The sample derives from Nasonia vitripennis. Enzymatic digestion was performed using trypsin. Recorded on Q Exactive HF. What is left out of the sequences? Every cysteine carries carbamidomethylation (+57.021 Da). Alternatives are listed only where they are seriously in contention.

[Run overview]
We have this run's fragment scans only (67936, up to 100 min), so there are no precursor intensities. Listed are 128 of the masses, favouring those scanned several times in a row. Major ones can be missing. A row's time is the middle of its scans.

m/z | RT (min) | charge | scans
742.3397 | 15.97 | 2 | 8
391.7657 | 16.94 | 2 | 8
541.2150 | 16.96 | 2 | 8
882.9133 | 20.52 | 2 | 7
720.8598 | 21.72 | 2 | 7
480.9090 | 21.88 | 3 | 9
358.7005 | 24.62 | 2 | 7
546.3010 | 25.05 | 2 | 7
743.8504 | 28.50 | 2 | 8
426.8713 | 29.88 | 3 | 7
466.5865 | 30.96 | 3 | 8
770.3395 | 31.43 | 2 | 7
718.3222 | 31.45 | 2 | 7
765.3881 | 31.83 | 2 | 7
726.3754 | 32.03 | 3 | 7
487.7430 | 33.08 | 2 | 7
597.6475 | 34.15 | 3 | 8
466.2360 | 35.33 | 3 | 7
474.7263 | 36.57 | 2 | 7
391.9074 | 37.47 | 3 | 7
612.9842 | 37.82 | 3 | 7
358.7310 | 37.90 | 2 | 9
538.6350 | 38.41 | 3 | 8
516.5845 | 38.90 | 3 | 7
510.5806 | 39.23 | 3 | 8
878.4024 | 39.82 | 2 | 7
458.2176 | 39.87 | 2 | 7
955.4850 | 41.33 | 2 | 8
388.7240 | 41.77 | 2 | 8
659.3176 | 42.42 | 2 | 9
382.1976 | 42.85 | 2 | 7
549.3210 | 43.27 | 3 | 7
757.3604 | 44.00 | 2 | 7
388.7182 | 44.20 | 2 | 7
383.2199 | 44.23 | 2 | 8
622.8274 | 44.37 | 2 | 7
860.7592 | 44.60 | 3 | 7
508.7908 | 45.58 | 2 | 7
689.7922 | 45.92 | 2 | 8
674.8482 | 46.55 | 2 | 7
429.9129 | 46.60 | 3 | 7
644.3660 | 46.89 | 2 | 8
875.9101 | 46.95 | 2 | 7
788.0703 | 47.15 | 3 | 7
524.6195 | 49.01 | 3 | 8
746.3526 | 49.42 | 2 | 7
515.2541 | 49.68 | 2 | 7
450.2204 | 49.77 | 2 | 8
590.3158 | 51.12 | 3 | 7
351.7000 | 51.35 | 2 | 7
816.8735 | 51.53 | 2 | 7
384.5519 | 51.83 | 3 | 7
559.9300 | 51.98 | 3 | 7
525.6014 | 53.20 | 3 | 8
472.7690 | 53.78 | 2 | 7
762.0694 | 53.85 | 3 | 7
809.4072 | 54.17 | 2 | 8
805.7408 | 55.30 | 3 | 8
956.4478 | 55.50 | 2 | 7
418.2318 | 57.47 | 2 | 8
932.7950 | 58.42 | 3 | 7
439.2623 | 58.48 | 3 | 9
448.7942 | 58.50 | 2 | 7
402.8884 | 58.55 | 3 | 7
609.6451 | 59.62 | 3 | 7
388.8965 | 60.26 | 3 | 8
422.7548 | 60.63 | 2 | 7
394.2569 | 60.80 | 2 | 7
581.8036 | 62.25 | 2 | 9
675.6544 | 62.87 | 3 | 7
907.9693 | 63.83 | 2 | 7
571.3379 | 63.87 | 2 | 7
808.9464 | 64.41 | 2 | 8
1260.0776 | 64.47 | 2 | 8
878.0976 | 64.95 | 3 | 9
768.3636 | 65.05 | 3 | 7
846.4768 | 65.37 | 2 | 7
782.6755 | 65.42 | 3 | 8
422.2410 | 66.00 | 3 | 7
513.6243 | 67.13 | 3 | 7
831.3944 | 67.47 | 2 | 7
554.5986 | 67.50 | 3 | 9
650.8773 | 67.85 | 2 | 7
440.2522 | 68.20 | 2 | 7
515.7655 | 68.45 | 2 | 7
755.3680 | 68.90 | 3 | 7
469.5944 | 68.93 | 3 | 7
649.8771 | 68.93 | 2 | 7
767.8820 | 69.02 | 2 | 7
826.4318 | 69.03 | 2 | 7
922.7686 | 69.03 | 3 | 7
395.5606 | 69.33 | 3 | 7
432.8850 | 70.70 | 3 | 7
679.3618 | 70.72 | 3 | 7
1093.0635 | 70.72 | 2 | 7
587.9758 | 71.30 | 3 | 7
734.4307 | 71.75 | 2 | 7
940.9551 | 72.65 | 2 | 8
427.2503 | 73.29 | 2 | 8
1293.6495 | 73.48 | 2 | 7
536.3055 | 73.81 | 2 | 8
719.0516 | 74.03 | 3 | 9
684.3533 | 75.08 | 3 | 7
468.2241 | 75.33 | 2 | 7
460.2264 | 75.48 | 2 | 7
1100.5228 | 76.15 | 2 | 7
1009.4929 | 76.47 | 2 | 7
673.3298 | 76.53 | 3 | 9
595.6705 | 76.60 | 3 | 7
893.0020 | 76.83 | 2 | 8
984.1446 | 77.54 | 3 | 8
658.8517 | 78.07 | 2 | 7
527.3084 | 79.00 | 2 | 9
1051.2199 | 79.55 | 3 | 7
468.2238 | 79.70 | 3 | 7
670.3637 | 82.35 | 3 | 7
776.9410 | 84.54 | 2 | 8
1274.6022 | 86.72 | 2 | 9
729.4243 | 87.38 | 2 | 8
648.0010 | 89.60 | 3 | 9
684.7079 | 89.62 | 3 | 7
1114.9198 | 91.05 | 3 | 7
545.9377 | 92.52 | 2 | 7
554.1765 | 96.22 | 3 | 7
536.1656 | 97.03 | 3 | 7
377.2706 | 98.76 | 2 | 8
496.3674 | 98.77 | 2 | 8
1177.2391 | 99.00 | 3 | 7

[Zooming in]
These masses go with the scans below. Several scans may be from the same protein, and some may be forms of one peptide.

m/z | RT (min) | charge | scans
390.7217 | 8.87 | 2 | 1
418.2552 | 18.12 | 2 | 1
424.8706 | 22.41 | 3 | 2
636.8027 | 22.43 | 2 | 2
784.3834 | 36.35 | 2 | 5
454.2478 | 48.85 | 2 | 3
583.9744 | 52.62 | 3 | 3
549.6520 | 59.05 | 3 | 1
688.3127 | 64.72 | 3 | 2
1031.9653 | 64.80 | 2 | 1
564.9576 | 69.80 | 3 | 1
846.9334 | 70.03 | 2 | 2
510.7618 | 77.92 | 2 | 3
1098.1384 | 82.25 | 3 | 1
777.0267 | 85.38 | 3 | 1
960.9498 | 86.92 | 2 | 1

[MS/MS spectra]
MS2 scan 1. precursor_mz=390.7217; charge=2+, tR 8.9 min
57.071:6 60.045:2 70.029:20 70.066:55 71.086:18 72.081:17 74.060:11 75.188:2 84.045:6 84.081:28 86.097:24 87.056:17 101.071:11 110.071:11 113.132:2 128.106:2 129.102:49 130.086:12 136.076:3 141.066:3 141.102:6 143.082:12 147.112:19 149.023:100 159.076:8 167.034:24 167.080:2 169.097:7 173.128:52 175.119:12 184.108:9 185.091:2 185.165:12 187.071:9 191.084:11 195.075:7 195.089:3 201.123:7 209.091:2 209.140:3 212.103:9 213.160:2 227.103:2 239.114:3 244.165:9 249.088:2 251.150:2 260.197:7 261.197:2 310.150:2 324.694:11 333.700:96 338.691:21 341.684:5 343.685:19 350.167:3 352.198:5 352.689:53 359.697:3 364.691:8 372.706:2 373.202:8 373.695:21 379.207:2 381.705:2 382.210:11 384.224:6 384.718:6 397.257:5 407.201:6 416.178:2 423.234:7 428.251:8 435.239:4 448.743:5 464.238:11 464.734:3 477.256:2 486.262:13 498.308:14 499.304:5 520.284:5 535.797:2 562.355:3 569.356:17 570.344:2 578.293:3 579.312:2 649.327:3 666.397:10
Shortlist:
1. NPATHLK | firm, 98%
Source protein: Catalase (A0A7M7QCG1)
Fragment annotation: y6^2+ = 333.700 | imm(P) = 70.066 | y1-H2O = 129.102 | imm(K-NH3) = 84.081 | imm(L/I) = 86.097 | y1 = 147.112 | a1 = 87.056 | y4 = 498.308 | y1-NH3 = 130.086 | imm(T) = 74.060 | imm(H) = 110.071 | p-NH3^2+ = 382.210 | y6-H2O^2+ = 324.694 | y6 = 666.397 | b2 = 212.103 | a2 = 184.108 | y2 = 260.197 | int. ATHL = 423.234 | b2-NH3 = 195.075 | y3 = 397.257 | int. THL = 352.198 | int. ATH = 310.150

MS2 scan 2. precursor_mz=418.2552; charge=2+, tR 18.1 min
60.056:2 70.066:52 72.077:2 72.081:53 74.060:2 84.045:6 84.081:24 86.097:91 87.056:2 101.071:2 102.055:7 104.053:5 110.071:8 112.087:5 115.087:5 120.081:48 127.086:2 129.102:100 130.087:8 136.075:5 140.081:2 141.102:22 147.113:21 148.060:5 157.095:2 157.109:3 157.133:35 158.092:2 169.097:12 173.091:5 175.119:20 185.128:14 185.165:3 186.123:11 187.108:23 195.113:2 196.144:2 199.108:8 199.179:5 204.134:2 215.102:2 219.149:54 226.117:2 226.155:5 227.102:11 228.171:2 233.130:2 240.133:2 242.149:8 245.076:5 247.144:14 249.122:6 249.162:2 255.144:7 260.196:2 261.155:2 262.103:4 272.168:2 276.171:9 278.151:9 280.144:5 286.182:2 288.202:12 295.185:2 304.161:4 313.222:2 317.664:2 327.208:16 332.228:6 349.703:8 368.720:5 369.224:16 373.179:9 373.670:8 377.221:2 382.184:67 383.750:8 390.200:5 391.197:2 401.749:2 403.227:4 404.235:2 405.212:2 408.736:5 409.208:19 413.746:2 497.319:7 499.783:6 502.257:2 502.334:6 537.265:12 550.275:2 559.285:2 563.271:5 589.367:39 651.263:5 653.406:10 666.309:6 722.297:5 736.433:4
Shortlist:
1. VFSGIGKK | firm, 98%
Source protein: Catalase (A0A7M7QCG1)
Fragment annotation: y1-H2O = 129.102 | imm(L/I) = 86.097 | a2 = 219.149 | imm(V) = 72.081 | imm(F) = 120.081 | y6 = 589.367 | imm(K-NH3) = 84.081 | y1 = 147.113 | b2 = 247.144 | y1-NH3 = 130.087 | y3 = 332.228 | y5 = 502.334 | y7^2+ = 368.720 | y7 = 736.433 | int. FSGI = 405.212 | y6^2+ = 295.185 | b4 = 391.197 | y6-H2O^2+ = 286.182

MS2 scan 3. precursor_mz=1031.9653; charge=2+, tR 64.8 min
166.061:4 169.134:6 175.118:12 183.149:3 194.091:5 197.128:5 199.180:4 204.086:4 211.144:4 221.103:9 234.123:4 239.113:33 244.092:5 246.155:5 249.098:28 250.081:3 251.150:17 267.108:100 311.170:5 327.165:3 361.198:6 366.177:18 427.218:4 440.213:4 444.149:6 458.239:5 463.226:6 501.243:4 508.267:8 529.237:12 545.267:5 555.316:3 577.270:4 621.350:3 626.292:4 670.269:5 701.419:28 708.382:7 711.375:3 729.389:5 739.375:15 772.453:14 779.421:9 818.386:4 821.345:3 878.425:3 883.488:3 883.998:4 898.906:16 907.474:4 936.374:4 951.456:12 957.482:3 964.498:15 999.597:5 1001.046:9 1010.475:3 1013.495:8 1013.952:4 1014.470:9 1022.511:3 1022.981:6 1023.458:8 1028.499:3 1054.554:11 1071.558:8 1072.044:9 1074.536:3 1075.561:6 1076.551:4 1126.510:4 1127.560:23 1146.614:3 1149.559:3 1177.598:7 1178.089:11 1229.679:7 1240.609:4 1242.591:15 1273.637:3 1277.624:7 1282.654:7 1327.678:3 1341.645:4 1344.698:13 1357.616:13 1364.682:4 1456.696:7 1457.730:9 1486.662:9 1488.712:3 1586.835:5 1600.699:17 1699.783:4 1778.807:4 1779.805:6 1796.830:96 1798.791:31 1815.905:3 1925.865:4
Shortlist:
1. HEPVNEDDYGQASLFWR | firm, 99%
Source protein: Catalase (A0A7M7QCG1)
Fragment annotation: b2 = 267.108 | y15 = 1796.830 | a2 = 239.113 | b2-H2O = 249.098 | y9 = 1127.560 | y13 = 1600.699 | y15^2+ = 898.906 | y10 = 1242.591 | y8 = 964.498 | y11 = 1357.616 | y1 = 175.118 | y12 = 1486.662 | y6 = 779.421 | y3 = 508.267 | p-NH3^2+ = 1023.458 | y5 = 708.382 | int. PV-CO = 169.134 | y15-NH3 = 1779.805 | b4 = 463.226 | y2 = 361.198 | int. PV = 197.128 | int. PVN = 311.170 | int. NE = 244.092 | int. PVNEDD = 670.269 | y7 = 907.474 | b5 = 577.270 | y16 = 1925.865 | y14 = 1699.783 | y15-H2O = 1778.807 | int. EPVN = 440.213 | b8 = 936.374 | y4 = 621.350 | b7 = 821.345

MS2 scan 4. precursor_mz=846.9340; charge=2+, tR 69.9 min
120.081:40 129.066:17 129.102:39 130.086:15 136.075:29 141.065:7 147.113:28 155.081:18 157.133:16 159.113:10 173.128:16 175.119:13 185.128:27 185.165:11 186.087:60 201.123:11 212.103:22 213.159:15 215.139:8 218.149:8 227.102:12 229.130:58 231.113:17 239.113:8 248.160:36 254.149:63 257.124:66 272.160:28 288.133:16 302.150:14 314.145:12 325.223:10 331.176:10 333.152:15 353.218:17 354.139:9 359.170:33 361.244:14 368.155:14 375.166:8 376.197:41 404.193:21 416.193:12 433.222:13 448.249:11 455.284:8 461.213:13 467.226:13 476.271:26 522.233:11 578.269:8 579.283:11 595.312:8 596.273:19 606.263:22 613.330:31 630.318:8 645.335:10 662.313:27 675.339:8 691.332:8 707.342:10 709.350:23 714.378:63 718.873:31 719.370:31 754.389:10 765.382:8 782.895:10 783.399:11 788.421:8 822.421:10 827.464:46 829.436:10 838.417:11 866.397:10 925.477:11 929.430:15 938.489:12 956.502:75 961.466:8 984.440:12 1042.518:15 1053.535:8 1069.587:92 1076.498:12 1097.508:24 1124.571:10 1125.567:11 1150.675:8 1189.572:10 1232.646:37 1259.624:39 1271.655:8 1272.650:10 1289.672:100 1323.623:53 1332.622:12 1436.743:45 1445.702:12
Shortlist:
1. GAGAFGYLEITHDITK | firm, 99%
Source protein: Catalase (A0A7M7QCG1)
Fragment annotation: y11 = 1289.672 | y9 = 1069.587 | y8 = 956.502 | b4 = 257.124 | y6 = 714.378 | b3 = 186.087 | a4 = 229.130 | y7 = 827.464 | y12 = 1436.743 | a5 = 376.197 | imm(F) = 120.081 | y1-H2O = 129.102 | y10 = 1232.646 | y2 = 248.160 | y12^2+ isotope = 719.370 | y5 = 613.330 | y12^2+ = 718.873 | imm(Y) = 136.075 | y1 = 147.113 | y4 = 476.271 | b7-H2O = 606.263 | b5 = 404.193 | b2 = 129.066 | y1-NH3 = 130.086 | y3 = 361.244 | a6 = 433.222 | int. ITHD = 467.226 | b6 = 461.213 | y8-H2O = 938.489 | b14 = 1445.702 | b13 = 1332.622 | y14^2+ isotope = 783.399 | p-NH3^2+ = 838.417 | y14^2+ = 782.895 | y11-NH3 = 1272.650 | b9 = 866.397 | y11^2+ = 645.335 | y13^2+ = 754.389 | int. THD = 354.139 | int. IT = 215.139 | b4-H2O = 239.113 | y11-H2O = 1271.655

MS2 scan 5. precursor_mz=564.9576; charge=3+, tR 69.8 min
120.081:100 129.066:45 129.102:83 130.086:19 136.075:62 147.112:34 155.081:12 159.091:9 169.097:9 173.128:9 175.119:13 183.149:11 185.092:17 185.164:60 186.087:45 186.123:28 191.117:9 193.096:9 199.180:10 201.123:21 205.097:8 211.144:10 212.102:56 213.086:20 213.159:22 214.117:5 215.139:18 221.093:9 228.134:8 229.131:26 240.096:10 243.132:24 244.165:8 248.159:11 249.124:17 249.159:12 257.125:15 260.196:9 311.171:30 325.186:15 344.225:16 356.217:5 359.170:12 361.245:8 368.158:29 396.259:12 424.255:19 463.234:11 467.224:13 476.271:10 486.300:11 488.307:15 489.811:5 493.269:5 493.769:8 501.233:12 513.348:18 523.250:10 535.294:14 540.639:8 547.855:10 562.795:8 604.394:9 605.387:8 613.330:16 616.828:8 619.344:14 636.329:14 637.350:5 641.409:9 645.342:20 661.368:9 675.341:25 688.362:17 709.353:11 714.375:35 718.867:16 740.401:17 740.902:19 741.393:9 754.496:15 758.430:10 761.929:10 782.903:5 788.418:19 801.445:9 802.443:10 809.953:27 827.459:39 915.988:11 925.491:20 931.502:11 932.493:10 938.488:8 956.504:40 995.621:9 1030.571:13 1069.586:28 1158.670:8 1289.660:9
The same neutral mass as scan 4, in a different charge state and at about the same time. The peaks in common include that scan's y6, y7, y8, y9, y11, y11^2+, y12^2+ and y14^2+.
Shortlist:
1. GAGAFGYLEITHDITK | firm, 99%
Source protein: Catalase (A0A7M7QCG1)
Fragment annotation: imm(F) = 120.081 | y1-H2O = 129.102 | imm(Y) = 136.075 | b3 = 186.087 | b2 = 129.066 | y8 = 956.504 | y7 = 827.459 | y6 = 714.375 | y1 = 147.112 | int. FGY = 368.158 | y9 = 1069.586 | a4 = 229.131 | y11^2+ = 645.342 | y1-NH3 = 130.086 | y5 = 613.330 | y12^2+ = 718.867 | b4 = 257.125 | y9^2+ = 535.294 | y11-H2O^2+ = 636.329 | int. ITHD = 467.224 | y2 = 248.159 | y4 = 476.271 | y11 = 1289.660 | y8-H2O = 938.488 | y10^2+ = 616.828 | y3 = 361.245 | int. LEI = 356.217 | y14^2+ = 782.903

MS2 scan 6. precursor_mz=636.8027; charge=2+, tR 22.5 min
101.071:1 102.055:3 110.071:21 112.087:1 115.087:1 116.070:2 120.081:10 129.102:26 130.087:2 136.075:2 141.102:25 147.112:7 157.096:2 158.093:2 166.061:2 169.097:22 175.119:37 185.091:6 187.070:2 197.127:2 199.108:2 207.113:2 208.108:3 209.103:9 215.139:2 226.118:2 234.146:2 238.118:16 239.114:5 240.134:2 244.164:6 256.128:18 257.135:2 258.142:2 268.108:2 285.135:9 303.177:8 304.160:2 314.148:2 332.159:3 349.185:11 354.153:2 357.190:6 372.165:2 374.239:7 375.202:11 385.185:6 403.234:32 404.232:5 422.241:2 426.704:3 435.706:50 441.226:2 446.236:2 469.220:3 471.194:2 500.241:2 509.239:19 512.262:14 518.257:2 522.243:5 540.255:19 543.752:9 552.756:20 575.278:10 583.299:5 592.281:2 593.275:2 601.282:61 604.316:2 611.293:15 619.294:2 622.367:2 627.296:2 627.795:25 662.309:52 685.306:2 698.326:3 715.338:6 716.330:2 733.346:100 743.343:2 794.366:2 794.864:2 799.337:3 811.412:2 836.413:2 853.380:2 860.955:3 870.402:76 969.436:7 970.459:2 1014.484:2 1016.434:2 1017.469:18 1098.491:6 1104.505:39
Shortlist:
1. APSFHASGDVER | firm, 99%
Source protein: Catalase (A0A7M7QCG1)
Fragment annotation: y7 = 733.346 | y8 = 870.402 | y11^2+ = 601.282 | y6 = 662.309 | y8^2+ = 435.706 | y10 = 1104.505 | y1 = 175.119 | y3 = 403.234 | p-H2O^2+ = 627.795 | a2 = 141.102 | b2 = 169.097 | imm(H) = 110.071 | y10^2+ = 552.756 | b5 = 540.255 | y9^2+ = 509.239 | y9 = 1017.469 | b3 = 256.128 | b3-H2O = 238.118 | b6 = 611.293 | a5 = 512.262 | y5 = 575.278 | imm(F) = 120.081 | int. HA = 209.103 | y10-H2O^2+ = 543.752 | int. FH = 285.135 | b10 = 969.436 | b4-H2O = 385.185 | int. PS = 185.091 | b11 = 1098.491 | y7-H2O = 715.338 | b5-H2O = 522.243 | a6 = 583.299 | int. PSFH = 469.220 | imm(E) = 102.055 | y8-H2O^2+ = 426.704 | int. PSF = 332.159 | b7 = 698.326 | int. SFH = 372.165 | b6-H2O = 593.275 | y11-H2O^2+ = 592.281 | y2 = 304.160 | y8-NH3 = 853.380 | y4-H2O = 500.241 | int. SFH-H2O = 354.153 | y4 = 518.257 | y1-NH3 = 158.093 | int. PS-CO = 157.096 | int. PSF-H2O = 314.148 | imm(R-NH3) = 112.087

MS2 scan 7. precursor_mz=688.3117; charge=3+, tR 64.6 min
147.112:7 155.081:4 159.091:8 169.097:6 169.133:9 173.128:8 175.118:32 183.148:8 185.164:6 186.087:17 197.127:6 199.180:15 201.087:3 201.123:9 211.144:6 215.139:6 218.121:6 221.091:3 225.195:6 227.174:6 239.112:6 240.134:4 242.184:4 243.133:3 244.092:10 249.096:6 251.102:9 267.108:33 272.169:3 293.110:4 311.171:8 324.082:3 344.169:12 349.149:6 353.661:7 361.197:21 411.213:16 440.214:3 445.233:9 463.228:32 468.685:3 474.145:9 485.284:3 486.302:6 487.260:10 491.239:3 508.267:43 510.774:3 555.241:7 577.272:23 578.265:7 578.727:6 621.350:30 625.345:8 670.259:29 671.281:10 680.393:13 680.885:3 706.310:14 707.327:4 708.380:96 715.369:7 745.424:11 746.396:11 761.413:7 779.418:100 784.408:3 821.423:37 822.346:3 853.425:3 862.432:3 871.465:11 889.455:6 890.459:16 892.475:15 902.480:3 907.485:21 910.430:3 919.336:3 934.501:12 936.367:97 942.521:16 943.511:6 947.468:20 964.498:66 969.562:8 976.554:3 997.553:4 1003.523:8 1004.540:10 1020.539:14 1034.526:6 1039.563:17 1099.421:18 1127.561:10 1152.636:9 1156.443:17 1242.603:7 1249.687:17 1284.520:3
Same neutral mass as scan 3, in a different charge state and at about the same time. The peaks in common include that scan's y2, y3, y4, y5, y6, y7, y8 and y9.
Shortlist:
1. HEPVNEDDYGQASLFWR | firm, 99%
Source protein: Catalase (A0A7M7QCG1)
Fragment annotation: y6 = 779.418 | b8 = 936.367 | y5 = 708.380 | y8 = 964.498 | y3 = 508.267 | b2 = 267.108 | b4 = 463.228 | y1 = 175.118 | y4 = 621.350 | b5 = 577.272 | y7 = 907.485 | y2 = 361.197 | y8-NH3 = 947.468 | b9 = 1099.421 | b10 = 1156.443 | int. GQ = 186.087 | y7-NH3 = 890.459 | b6 = 706.310 | y2-NH3 = 344.169 | int. NE = 244.092 | y9 = 1127.561 | int. PV-CO = 169.133 | int. NEDD = 474.145 | int. SL = 201.123 | y7-H2O^2+ = 445.233 | int. SL-CO = 173.128 | imm(W) = 159.091 | int. PVN = 311.171 | y6-H2O = 761.413 | b6^2+ = 353.661 | int. PVNED = 555.241 | int. PV = 197.127 | a2 = 239.112 | b2-H2O = 249.096 | b10^2+ = 578.727 | int. YGQ = 349.149 | int. EPVN = 440.214 | int. YG = 221.091 | y3-NH3 = 491.239 | b8-NH3 = 919.336 | b8^2+ = 468.685 | b11 = 1284.520

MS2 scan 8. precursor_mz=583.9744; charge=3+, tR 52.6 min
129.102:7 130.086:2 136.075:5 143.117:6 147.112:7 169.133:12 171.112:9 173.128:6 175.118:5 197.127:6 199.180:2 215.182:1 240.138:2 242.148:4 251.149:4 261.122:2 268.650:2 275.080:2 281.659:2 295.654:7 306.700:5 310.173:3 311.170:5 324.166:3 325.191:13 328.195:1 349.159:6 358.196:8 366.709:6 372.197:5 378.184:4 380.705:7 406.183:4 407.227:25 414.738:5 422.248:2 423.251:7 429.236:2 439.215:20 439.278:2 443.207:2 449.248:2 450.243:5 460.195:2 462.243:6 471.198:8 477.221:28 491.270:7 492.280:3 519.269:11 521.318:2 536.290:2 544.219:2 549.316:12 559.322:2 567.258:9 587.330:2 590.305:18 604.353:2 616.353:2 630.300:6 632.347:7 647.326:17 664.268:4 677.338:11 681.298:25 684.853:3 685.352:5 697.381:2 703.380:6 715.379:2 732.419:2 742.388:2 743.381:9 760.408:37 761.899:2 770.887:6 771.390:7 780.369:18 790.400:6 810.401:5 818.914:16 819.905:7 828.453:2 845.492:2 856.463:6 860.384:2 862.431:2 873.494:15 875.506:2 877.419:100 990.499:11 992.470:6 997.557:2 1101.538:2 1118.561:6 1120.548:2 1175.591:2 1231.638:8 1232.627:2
Shortlist:
1. LGPNHLQLPVNCPYK | firm, 99%
Source protein: Catalase (A0A7M7QCG1)
Fragment annotation: y7 = 877.419 | b7 = 760.408 | y5 = 681.298 | y3 = 407.227 | y7^2+ = 439.215 | int. PNHLQ = 590.305 | y6 = 780.369 | y14^2+ = 818.914 | b8 = 873.494 | int. PV-CO = 169.133 | y8 = 990.499 | b5 = 519.269 | b2 = 171.112 | y4 = 567.258 | b7-NH3 = 743.381 | int. PVNC = 471.198 | y10 = 1231.638 | y1-H2O = 129.102 | y1 = 147.112 | b7^2+ = 380.705 | a5 = 491.270 | b6 = 632.347 | y13^2+ = 790.400 | int. PNH = 349.159 | a2 = 143.117 | int. PNHL = 462.243 | y9 = 1118.561 | int. PNHLQL = 703.380 | b8-NH3 = 856.463 | int. PV = 197.127 | int. PVN = 311.170 | imm(Y) = 136.075 | y14-NH3^2+ = 810.401 | b7-NH3^2+ = 372.197 | int. HL = 251.149 | int. GPNH = 406.183 | int. LQ = 242.148 | y5-NH3 = 664.268 | y2 = 310.173 | y11^2+ = 684.853 | y9-NH3 = 1101.538 | int. PY = 261.122 | a8 = 845.492 | y1-NH3 = 130.086 | y7-NH3 = 860.384 | int. NC = 275.080 | a6 = 604.353 | b7-H2O = 742.388

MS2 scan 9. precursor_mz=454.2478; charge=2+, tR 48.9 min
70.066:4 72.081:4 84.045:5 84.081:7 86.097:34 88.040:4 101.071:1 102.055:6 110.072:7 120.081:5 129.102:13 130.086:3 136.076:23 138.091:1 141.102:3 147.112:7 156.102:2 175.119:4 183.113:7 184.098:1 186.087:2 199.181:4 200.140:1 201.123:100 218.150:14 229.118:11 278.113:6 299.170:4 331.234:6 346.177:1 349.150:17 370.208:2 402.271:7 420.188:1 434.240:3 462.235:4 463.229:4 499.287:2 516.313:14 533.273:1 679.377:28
Shortlist:
1. DLYNAIAK | firm, 99%
Source protein: Catalase (A0A7M7QCG1)
Fragment annotation: a2 = 201.123 | imm(L/I) = 86.097 | y6 = 679.377 | imm(Y) = 136.076 | int. YNA = 349.150 | y2 = 218.150 | y5 = 516.313 | y1-H2O = 129.102 | b2 = 229.118 | y1 = 147.112 | imm(K-NH3) = 84.081 | y4 = 402.271 | int. YN = 278.113 | y3 = 331.234 | a1 = 88.040 | int. NAI = 299.170 | int. LYNA = 462.235 | y1-NH3 = 130.086 | y5-NH3 = 499.287 | int. NAIA = 370.208 | int. NA = 186.087 | y2-H2O = 200.140

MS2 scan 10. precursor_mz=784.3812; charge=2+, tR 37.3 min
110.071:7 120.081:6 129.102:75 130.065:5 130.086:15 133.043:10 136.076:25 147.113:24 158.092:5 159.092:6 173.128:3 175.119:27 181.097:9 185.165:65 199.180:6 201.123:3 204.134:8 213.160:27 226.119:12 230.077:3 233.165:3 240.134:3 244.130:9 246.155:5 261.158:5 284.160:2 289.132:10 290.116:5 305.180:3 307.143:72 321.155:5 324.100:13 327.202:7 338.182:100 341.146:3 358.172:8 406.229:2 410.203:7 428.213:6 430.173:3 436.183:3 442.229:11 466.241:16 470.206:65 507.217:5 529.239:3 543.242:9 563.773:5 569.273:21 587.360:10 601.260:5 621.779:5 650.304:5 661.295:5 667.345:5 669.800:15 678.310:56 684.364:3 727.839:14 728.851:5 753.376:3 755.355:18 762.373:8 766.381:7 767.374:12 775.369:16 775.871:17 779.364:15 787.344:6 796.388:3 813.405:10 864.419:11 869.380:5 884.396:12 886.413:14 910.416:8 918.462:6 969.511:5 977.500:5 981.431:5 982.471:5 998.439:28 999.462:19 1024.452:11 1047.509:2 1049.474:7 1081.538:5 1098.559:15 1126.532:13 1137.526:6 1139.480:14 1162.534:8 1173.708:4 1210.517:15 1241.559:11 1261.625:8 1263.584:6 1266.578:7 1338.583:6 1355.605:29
Shortlist:
1. LVNDKNEWVYCK | firm, 99%
Source protein: Catalase (A0A7M7QCG1)
Fragment annotation: y1-H2O = 129.102 | y2 = 307.143 | a2 = 185.165 | y3 = 470.206 | y10^2+ = 678.310 | y10 = 1355.605 | y7 = 998.439 | b2 = 213.160 | imm(Y) = 136.076 | y1 = 147.113 | y4 = 569.273 | y5 = 755.355 | p-NH3^2+ = 775.871 | p-H2O^2+ = 775.369 | b9 = 1098.559 | y1-NH3 = 130.086 | y11^2+ = 727.839 | int. YC = 324.100 | y8 = 1126.532 | y6 = 884.396 | y9 = 1241.559 | b4 = 442.229 | imm(C(cam)) = 133.043 | y2-H2O = 289.132 | b7 = 813.405 | int. DK = 244.130 | b10 = 1261.625 | int. NDK = 358.172 | b3 = 327.202 | y10-NH3 = 1338.583 | imm(W) = 159.092 | b8-NH3 = 982.471 | b9-NH3 = 1081.538 | y2-NH3 = 290.116 | b6-NH3 = 667.345 | y8^2+ = 563.773 | int. NEWV = 529.239 | int. NEW = 430.173 | b7-NH3 = 796.388 | int. ND = 230.077 | b6 = 684.364

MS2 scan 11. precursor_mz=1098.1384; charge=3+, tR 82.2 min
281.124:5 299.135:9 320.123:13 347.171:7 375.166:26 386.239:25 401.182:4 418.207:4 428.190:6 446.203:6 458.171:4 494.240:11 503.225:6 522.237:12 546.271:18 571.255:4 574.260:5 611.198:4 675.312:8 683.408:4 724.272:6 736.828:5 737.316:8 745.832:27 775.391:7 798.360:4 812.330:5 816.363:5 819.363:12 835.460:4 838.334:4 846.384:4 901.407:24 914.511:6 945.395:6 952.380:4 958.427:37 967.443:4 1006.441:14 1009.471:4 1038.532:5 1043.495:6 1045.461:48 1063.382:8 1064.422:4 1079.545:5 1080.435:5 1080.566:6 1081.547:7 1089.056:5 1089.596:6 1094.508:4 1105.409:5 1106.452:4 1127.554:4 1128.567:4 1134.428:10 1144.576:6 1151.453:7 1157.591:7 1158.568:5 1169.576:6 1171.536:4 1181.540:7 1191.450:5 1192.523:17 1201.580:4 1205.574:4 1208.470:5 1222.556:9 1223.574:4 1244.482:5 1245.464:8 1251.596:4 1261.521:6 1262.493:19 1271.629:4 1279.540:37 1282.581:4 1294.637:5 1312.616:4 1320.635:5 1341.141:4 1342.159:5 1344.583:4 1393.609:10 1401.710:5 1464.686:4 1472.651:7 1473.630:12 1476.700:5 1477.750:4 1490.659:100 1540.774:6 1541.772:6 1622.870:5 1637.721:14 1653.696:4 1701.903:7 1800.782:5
Shortlist:
1. DGFMCLNNQAGAPNYFPNSFSGPEECPAAK isolated at M+2 | firm, 99%
Source protein: Catalase (A0A7M7QCG1)
Fragment annotation: y14 = 1490.659 | y10 = 1045.461 | b12 = 1279.540 | y9 = 958.427 | y14^2+ = 745.832 | int. PNY = 375.166 | y4 = 386.239 | y8 = 901.407 | b12-NH3 = 1262.493 | y5 = 546.271 | y11 = 1192.523 | y15 = 1637.721 | y18^2+ = 1006.441 | b3 = 320.123 | y15^2+ = 819.363 | y14-NH3 = 1473.630 | int. PNYF = 522.237 | y13 = 1393.609 | b10-NH3 = 1134.428 | int. PNS = 299.135 | y6 = 675.312 | y14-NH3^2+ = 737.316 | b9-NH3 = 1063.382 | b10 = 1151.453 | y14-H2O = 1472.651 | b6 = 724.272 | b12-H2O = 1261.521 | int. APNY = 446.203 | int. NNQA = 428.190 | b16 = 1800.782 | int. PNS-H2O = 281.124 | y14-H2O^2+ = 736.828 | b9 = 1080.435 | b11 = 1208.470 | b11-NH3 = 1191.450 | b7 = 838.334 | b8 = 952.380 | b5 = 611.198 | b15 = 1653.696 | int. ECPA = 458.171

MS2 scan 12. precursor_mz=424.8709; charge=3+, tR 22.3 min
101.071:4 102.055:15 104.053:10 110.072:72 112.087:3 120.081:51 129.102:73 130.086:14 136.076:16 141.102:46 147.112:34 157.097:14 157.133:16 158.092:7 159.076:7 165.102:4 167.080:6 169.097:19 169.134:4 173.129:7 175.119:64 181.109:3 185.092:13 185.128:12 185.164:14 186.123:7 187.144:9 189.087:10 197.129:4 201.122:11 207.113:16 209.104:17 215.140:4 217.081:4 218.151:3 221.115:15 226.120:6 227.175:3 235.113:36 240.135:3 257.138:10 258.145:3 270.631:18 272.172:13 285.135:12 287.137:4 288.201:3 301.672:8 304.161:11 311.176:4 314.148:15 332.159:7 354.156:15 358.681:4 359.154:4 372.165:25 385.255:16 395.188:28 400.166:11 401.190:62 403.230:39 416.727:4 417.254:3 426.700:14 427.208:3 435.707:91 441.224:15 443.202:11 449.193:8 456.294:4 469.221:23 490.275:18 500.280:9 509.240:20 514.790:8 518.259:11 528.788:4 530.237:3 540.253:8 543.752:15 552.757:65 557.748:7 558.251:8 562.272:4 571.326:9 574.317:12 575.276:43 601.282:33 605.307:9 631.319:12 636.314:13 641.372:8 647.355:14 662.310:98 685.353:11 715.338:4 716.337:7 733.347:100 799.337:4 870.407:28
Same neutral mass as scan 6, at another charge and at about the same time. Shared peaks include that scan's y5, y6, y7, y8, y8^2+, y9^2+, y10^2+ and y11^2+.
Shortlist:
1. APSFHASGDVER | firm, 99%
Source protein: Catalase (A0A7M7QCG1)
Fragment annotation: y7 = 733.347 | y6 = 662.310 | y8^2+ = 435.707 | imm(H) = 110.072 | y10^2+ = 552.757 | y1 = 175.119 | y11^3+ = 401.190 | imm(F) = 120.081 | a2 = 141.102 | y5 = 575.276 | y3 = 403.230 | y11^2+ = 601.282 | y8 = 870.407 | int. SFH = 372.165 | int. PSFH = 469.221 | y9^2+ = 509.240 | b2 = 169.097 | b5^2+ = 270.631 | int. HA = 209.104 | imm(E) = 102.055 | int. PSF-H2O = 314.148 | y10-H2O^2+ = 543.752 | int. SFH-H2O = 354.156 | y8-H2O^2+ = 426.700 | int. PS-CO = 157.097 | int. PS = 185.092 | int. FH = 285.135 | int. SFHA = 443.202 | y2 = 304.161 | y4 = 518.259 | int. FH-CO = 257.138 | y5-NH3 = 558.251 | b5 = 540.253 | int. AS = 159.076 | y1-NH3 = 158.092 | int. PSF = 332.159 | int. PS-H2O = 167.080 | y7-H2O = 715.338 | int. SGDV = 359.154 | y2-NH3 = 287.137 | imm(R-NH3) = 112.087 | int. HA-CO = 181.109

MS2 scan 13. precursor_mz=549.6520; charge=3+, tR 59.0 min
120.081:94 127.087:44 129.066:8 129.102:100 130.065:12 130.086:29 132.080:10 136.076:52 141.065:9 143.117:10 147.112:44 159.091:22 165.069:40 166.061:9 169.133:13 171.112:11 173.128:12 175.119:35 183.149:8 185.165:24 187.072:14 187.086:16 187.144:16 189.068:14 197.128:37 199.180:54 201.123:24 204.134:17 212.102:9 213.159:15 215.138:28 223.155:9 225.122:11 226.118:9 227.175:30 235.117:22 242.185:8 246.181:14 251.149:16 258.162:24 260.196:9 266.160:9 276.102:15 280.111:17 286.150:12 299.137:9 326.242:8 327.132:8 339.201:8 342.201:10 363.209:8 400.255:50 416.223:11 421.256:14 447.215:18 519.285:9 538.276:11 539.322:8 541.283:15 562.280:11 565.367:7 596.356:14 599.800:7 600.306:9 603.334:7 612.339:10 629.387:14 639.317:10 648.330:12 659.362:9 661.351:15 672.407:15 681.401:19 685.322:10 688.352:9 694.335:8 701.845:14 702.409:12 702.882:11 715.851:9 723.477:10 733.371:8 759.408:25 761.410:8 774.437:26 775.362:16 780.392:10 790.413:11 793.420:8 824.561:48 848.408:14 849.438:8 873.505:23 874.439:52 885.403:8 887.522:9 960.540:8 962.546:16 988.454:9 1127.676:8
Shortlist:
1. VWPHKEFPLIPVGK | firm, 99%
Source protein: Catalase (A0A7M7QCG1)
Fragment annotation: y1-H2O = 129.102 | imm(F) = 120.081 | y4 = 400.255 | y1 = 147.112 | y1-NH3 = 130.086 | y13^2+ = 774.437 | a2 = 258.162 | imm(W) = 159.091 | y12^2+ = 681.401 | y2 = 204.134 | b2 = 286.150 | y7 = 723.477 | y10 = 1127.676
Likely co-fragmented peptide: LGDVYINDAFGTAHR, 3+, precursor 550.27. Ions: b2 = 171.112 | y1 = 175.119 | y5 = 541.283 | b6 = 661.351 | y6 = 688.352 | y9 = 988.454

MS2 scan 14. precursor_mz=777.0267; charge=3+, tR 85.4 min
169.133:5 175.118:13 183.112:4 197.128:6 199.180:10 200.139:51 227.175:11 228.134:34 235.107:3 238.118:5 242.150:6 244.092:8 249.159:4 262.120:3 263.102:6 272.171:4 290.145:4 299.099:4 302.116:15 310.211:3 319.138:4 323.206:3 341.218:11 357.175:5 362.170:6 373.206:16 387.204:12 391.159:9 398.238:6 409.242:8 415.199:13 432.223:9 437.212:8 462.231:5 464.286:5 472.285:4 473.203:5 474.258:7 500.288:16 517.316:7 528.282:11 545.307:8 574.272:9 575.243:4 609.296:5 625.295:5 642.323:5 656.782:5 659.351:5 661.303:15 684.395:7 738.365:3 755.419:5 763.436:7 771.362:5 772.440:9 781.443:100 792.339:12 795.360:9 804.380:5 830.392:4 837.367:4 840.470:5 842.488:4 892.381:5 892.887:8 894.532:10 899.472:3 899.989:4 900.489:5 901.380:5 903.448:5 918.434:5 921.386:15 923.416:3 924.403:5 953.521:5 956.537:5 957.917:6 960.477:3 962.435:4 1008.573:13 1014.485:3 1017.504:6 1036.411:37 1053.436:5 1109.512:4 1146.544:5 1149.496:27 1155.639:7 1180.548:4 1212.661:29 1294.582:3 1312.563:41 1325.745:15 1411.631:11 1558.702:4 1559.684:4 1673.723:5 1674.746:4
Shortlist:
1. GPM(+15.99)LLQDFVYLDEMSHFDR | firm, 99%
Source protein: Catalase (A0A7M7QCG1)
Fragment annotation: y10 = 1312.563 | y8 = 1036.411 | y9 = 1149.496 | a5 = 500.288 | y5 = 661.303 | y7 = 921.386 | b3 = 302.116 | y1 = 175.118 | b4 = 415.199 | y6 = 792.339 | a4 = 387.204 | b5 = 528.282 | y11 = 1411.631 | y4 = 574.272 | int. QDF = 391.159 | y14-NH3^2+ = 892.887 | y3 = 437.212 | b9 = 1017.504 | int. DFV = 362.170 | b8 = 918.434 | y10^2+ = 656.782 | y14-H2O^2+ = 892.381 | b5-CH4SO = 464.286 | y13 = 1673.723 | b7 = 771.362 | int. LQD = 357.175 | b3-CH4SO = 238.118 | y13^2+ = 837.367 | y12 = 1558.702 | y2 = 290.145 | y16^2+ = 1014.485
Likely co-fragmented peptide: NILGFNIPPLTPEK, 2+, precursor 776.94. Ions: b2 = 228.134 | b3 = 341.218 | y3 = 373.206 | b4 = 398.238 | y4 = 474.258 | b5 = 545.307 | b6 = 659.351 | y6 = 684.395 | y7 = 781.443 | y8 = 894.532 | y9 = 1008.573 | y10 = 1155.639 | y11 = 1212.661 | y12 = 1325.745

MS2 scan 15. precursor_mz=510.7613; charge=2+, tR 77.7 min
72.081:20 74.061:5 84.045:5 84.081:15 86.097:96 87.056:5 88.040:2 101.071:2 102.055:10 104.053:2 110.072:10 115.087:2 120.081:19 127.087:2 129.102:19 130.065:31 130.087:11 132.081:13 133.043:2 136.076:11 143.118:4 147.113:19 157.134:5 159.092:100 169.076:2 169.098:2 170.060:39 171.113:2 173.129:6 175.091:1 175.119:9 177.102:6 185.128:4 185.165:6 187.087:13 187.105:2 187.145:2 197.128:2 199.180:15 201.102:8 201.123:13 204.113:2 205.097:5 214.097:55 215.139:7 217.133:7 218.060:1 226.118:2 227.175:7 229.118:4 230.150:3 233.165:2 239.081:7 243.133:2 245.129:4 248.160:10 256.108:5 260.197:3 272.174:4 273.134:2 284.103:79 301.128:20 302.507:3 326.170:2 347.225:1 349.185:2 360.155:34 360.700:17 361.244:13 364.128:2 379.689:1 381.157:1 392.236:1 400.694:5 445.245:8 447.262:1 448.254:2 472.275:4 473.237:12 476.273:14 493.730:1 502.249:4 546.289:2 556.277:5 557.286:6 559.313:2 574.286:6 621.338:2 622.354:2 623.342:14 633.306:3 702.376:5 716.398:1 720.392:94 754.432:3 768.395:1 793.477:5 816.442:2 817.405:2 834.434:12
Shortlist:
1. WNPFDLTK | firm, 99%
Source protein: Catalase (A0A7M7QCG1)
Fragment annotation: imm(W) = 159.092 | imm(L/I) = 86.097 | y6 = 720.392 | b2-NH3 = 284.103 | int. PFD = 360.155 | b2 = 301.128 | y1 = 147.113 | imm(F) = 120.081 | y1-H2O = 129.102 | y6^2+ = 360.700 | imm(K-NH3) = 84.081 | y4 = 476.273 | y5 = 623.342 | int. DL-CO = 201.123 | y3 = 361.244 | int. PFDL = 473.237 | y7 = 834.434 | y1-NH3 = 130.087 | y2 = 248.160 | int. LT = 215.139 | int. PF-CO = 217.133 | int. PFDLT = 574.286 | imm(N) = 87.056 | y6-H2O = 702.376 | imm(T) = 74.061 | int. DL = 229.118 | int. PF = 245.129 | p-NH3^2+ = 502.249 | y2-H2O = 230.150 | int. LT-H2O = 197.128 | y7-NH3 = 817.405 | a2 = 273.134 | imm(D) = 88.040 | int. LT-CO = 187.145 | b3-NH3 = 381.157

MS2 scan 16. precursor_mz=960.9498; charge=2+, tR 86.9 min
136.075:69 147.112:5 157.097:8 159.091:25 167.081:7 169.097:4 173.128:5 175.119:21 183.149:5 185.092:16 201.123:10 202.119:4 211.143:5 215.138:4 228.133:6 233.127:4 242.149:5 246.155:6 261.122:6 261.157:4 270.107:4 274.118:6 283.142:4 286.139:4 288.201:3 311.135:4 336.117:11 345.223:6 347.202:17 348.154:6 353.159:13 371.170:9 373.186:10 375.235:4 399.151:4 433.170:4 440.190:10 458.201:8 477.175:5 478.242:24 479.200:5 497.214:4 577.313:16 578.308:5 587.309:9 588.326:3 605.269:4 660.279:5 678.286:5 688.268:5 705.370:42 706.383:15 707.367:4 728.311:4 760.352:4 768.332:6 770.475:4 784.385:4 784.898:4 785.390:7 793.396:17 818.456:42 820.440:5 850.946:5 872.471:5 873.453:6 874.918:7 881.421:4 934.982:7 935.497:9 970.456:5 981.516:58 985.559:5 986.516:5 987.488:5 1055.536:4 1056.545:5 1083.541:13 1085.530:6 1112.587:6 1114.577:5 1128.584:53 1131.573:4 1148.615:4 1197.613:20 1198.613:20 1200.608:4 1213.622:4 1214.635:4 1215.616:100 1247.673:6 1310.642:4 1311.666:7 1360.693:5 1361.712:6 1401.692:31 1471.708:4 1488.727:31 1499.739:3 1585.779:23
Shortlist:
1. GDYPSWSFYIQVMTAR | firm, 99%
Source protein: Catalase (A0A7M7QCG1)
Fragment annotation: y10 = 1215.616 | imm(Y) = 136.075 | y8 = 981.516 | y9 = 1128.584 | y6 = 705.370 | y7 = 818.456 | y12 = 1488.727 | y11 = 1401.692 | imm(W) = 159.091 | y4 = 478.242 | y13 = 1585.779 | y1 = 175.119 | y10-H2O isotope = 1198.613 | y10-H2O = 1197.613 | y3 = 347.202 | y13^2+ = 793.396 | int. PS = 185.092 | y5 = 577.313 | int. PSW-H2O = 353.159 | b3 = 336.117 | int. PSW = 371.170 | int. PS-CO = 157.097 | int. PSWS = 458.201 | int. PS-H2O = 167.081 | y14^2+ = 874.918 | y2 = 246.155 | int. PSWSFY = 768.332 | int. SW = 274.118 | int. YPS = 348.154 | int. YP = 261.122 | int. QV = 228.133 | b6-H2O = 688.268 | y12-NH3 = 1471.708 | y13-H2O^2+ = 784.385 | int. PSWSF = 605.269 | int. YP-CO = 233.127 | b4 = 433.170
Likely co-fragmented peptide: GAINGFFVQILNGEDGIR, 2+, precursor 960.50. Ions: b3 = 242.149 | y2 = 288.201 | y3 = 345.223 | y7 = 760.352 | y10 = 1114.577

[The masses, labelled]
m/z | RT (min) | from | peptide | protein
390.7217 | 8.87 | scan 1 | NPATHLK | Catalase (A0A7M7QCG1)
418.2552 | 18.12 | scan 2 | VFSGIGKK | Catalase (A0A7M7QCG1)
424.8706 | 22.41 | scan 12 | APSFHASGDVER | Catalase (A0A7M7QCG1)
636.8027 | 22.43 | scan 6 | APSFHASGDVER | Catalase (A0A7M7QCG1)
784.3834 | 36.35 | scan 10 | LVNDKNEWVYCK | Catalase (A0A7M7QCG1)
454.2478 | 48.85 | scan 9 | DLYNAIAK | Catalase (A0A7M7QCG1)
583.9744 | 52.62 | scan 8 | LGPNHLQLPVNCPYK | Catalase (A0A7M7QCG1)
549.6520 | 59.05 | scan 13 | VWPHKEFPLIPVGK | Catalase (A0A7M7QCG1)
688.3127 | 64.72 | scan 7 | HEPVNEDDYGQASLFWR | Catalase (A0A7M7QCG1)
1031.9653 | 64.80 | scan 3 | HEPVNEDDYGQASLFWR | Catalase (A0A7M7QCG1)
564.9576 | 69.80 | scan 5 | GAGAFGYLEITHDITK | Catalase (A0A7M7QCG1)
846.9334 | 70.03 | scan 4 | GAGAFGYLEITHDITK | Catalase (A0A7M7QCG1)
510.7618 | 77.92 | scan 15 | WNPFDLTK | Catalase (A0A7M7QCG1)
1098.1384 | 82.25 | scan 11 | DGFMCLNNQAGAPNYFPNSFSGPEECPAAK isolated at M+2 | Catalase (A0A7M7QCG1)
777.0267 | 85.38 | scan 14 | GPM(+15.99)LLQDFVYLDEMSHFDR | Catalase (A0A7M7QCG1)
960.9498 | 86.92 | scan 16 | GDYPSWSFYIQVMTAR | Catalase (A0A7M7QCG1)

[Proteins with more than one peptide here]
- Scans 1, 2, 3, 4, 5, 6, 7, 8, 9, 10, 11, 12, 13, 14, 15 and 16: 13 peptides of Catalase (A0A7M7QCG1). These scans cover residues 150-168, 180-195, 201-208, 273-279, 324-335, 366-389, 396-417, 468-482 and 492-550 of its 615 residues.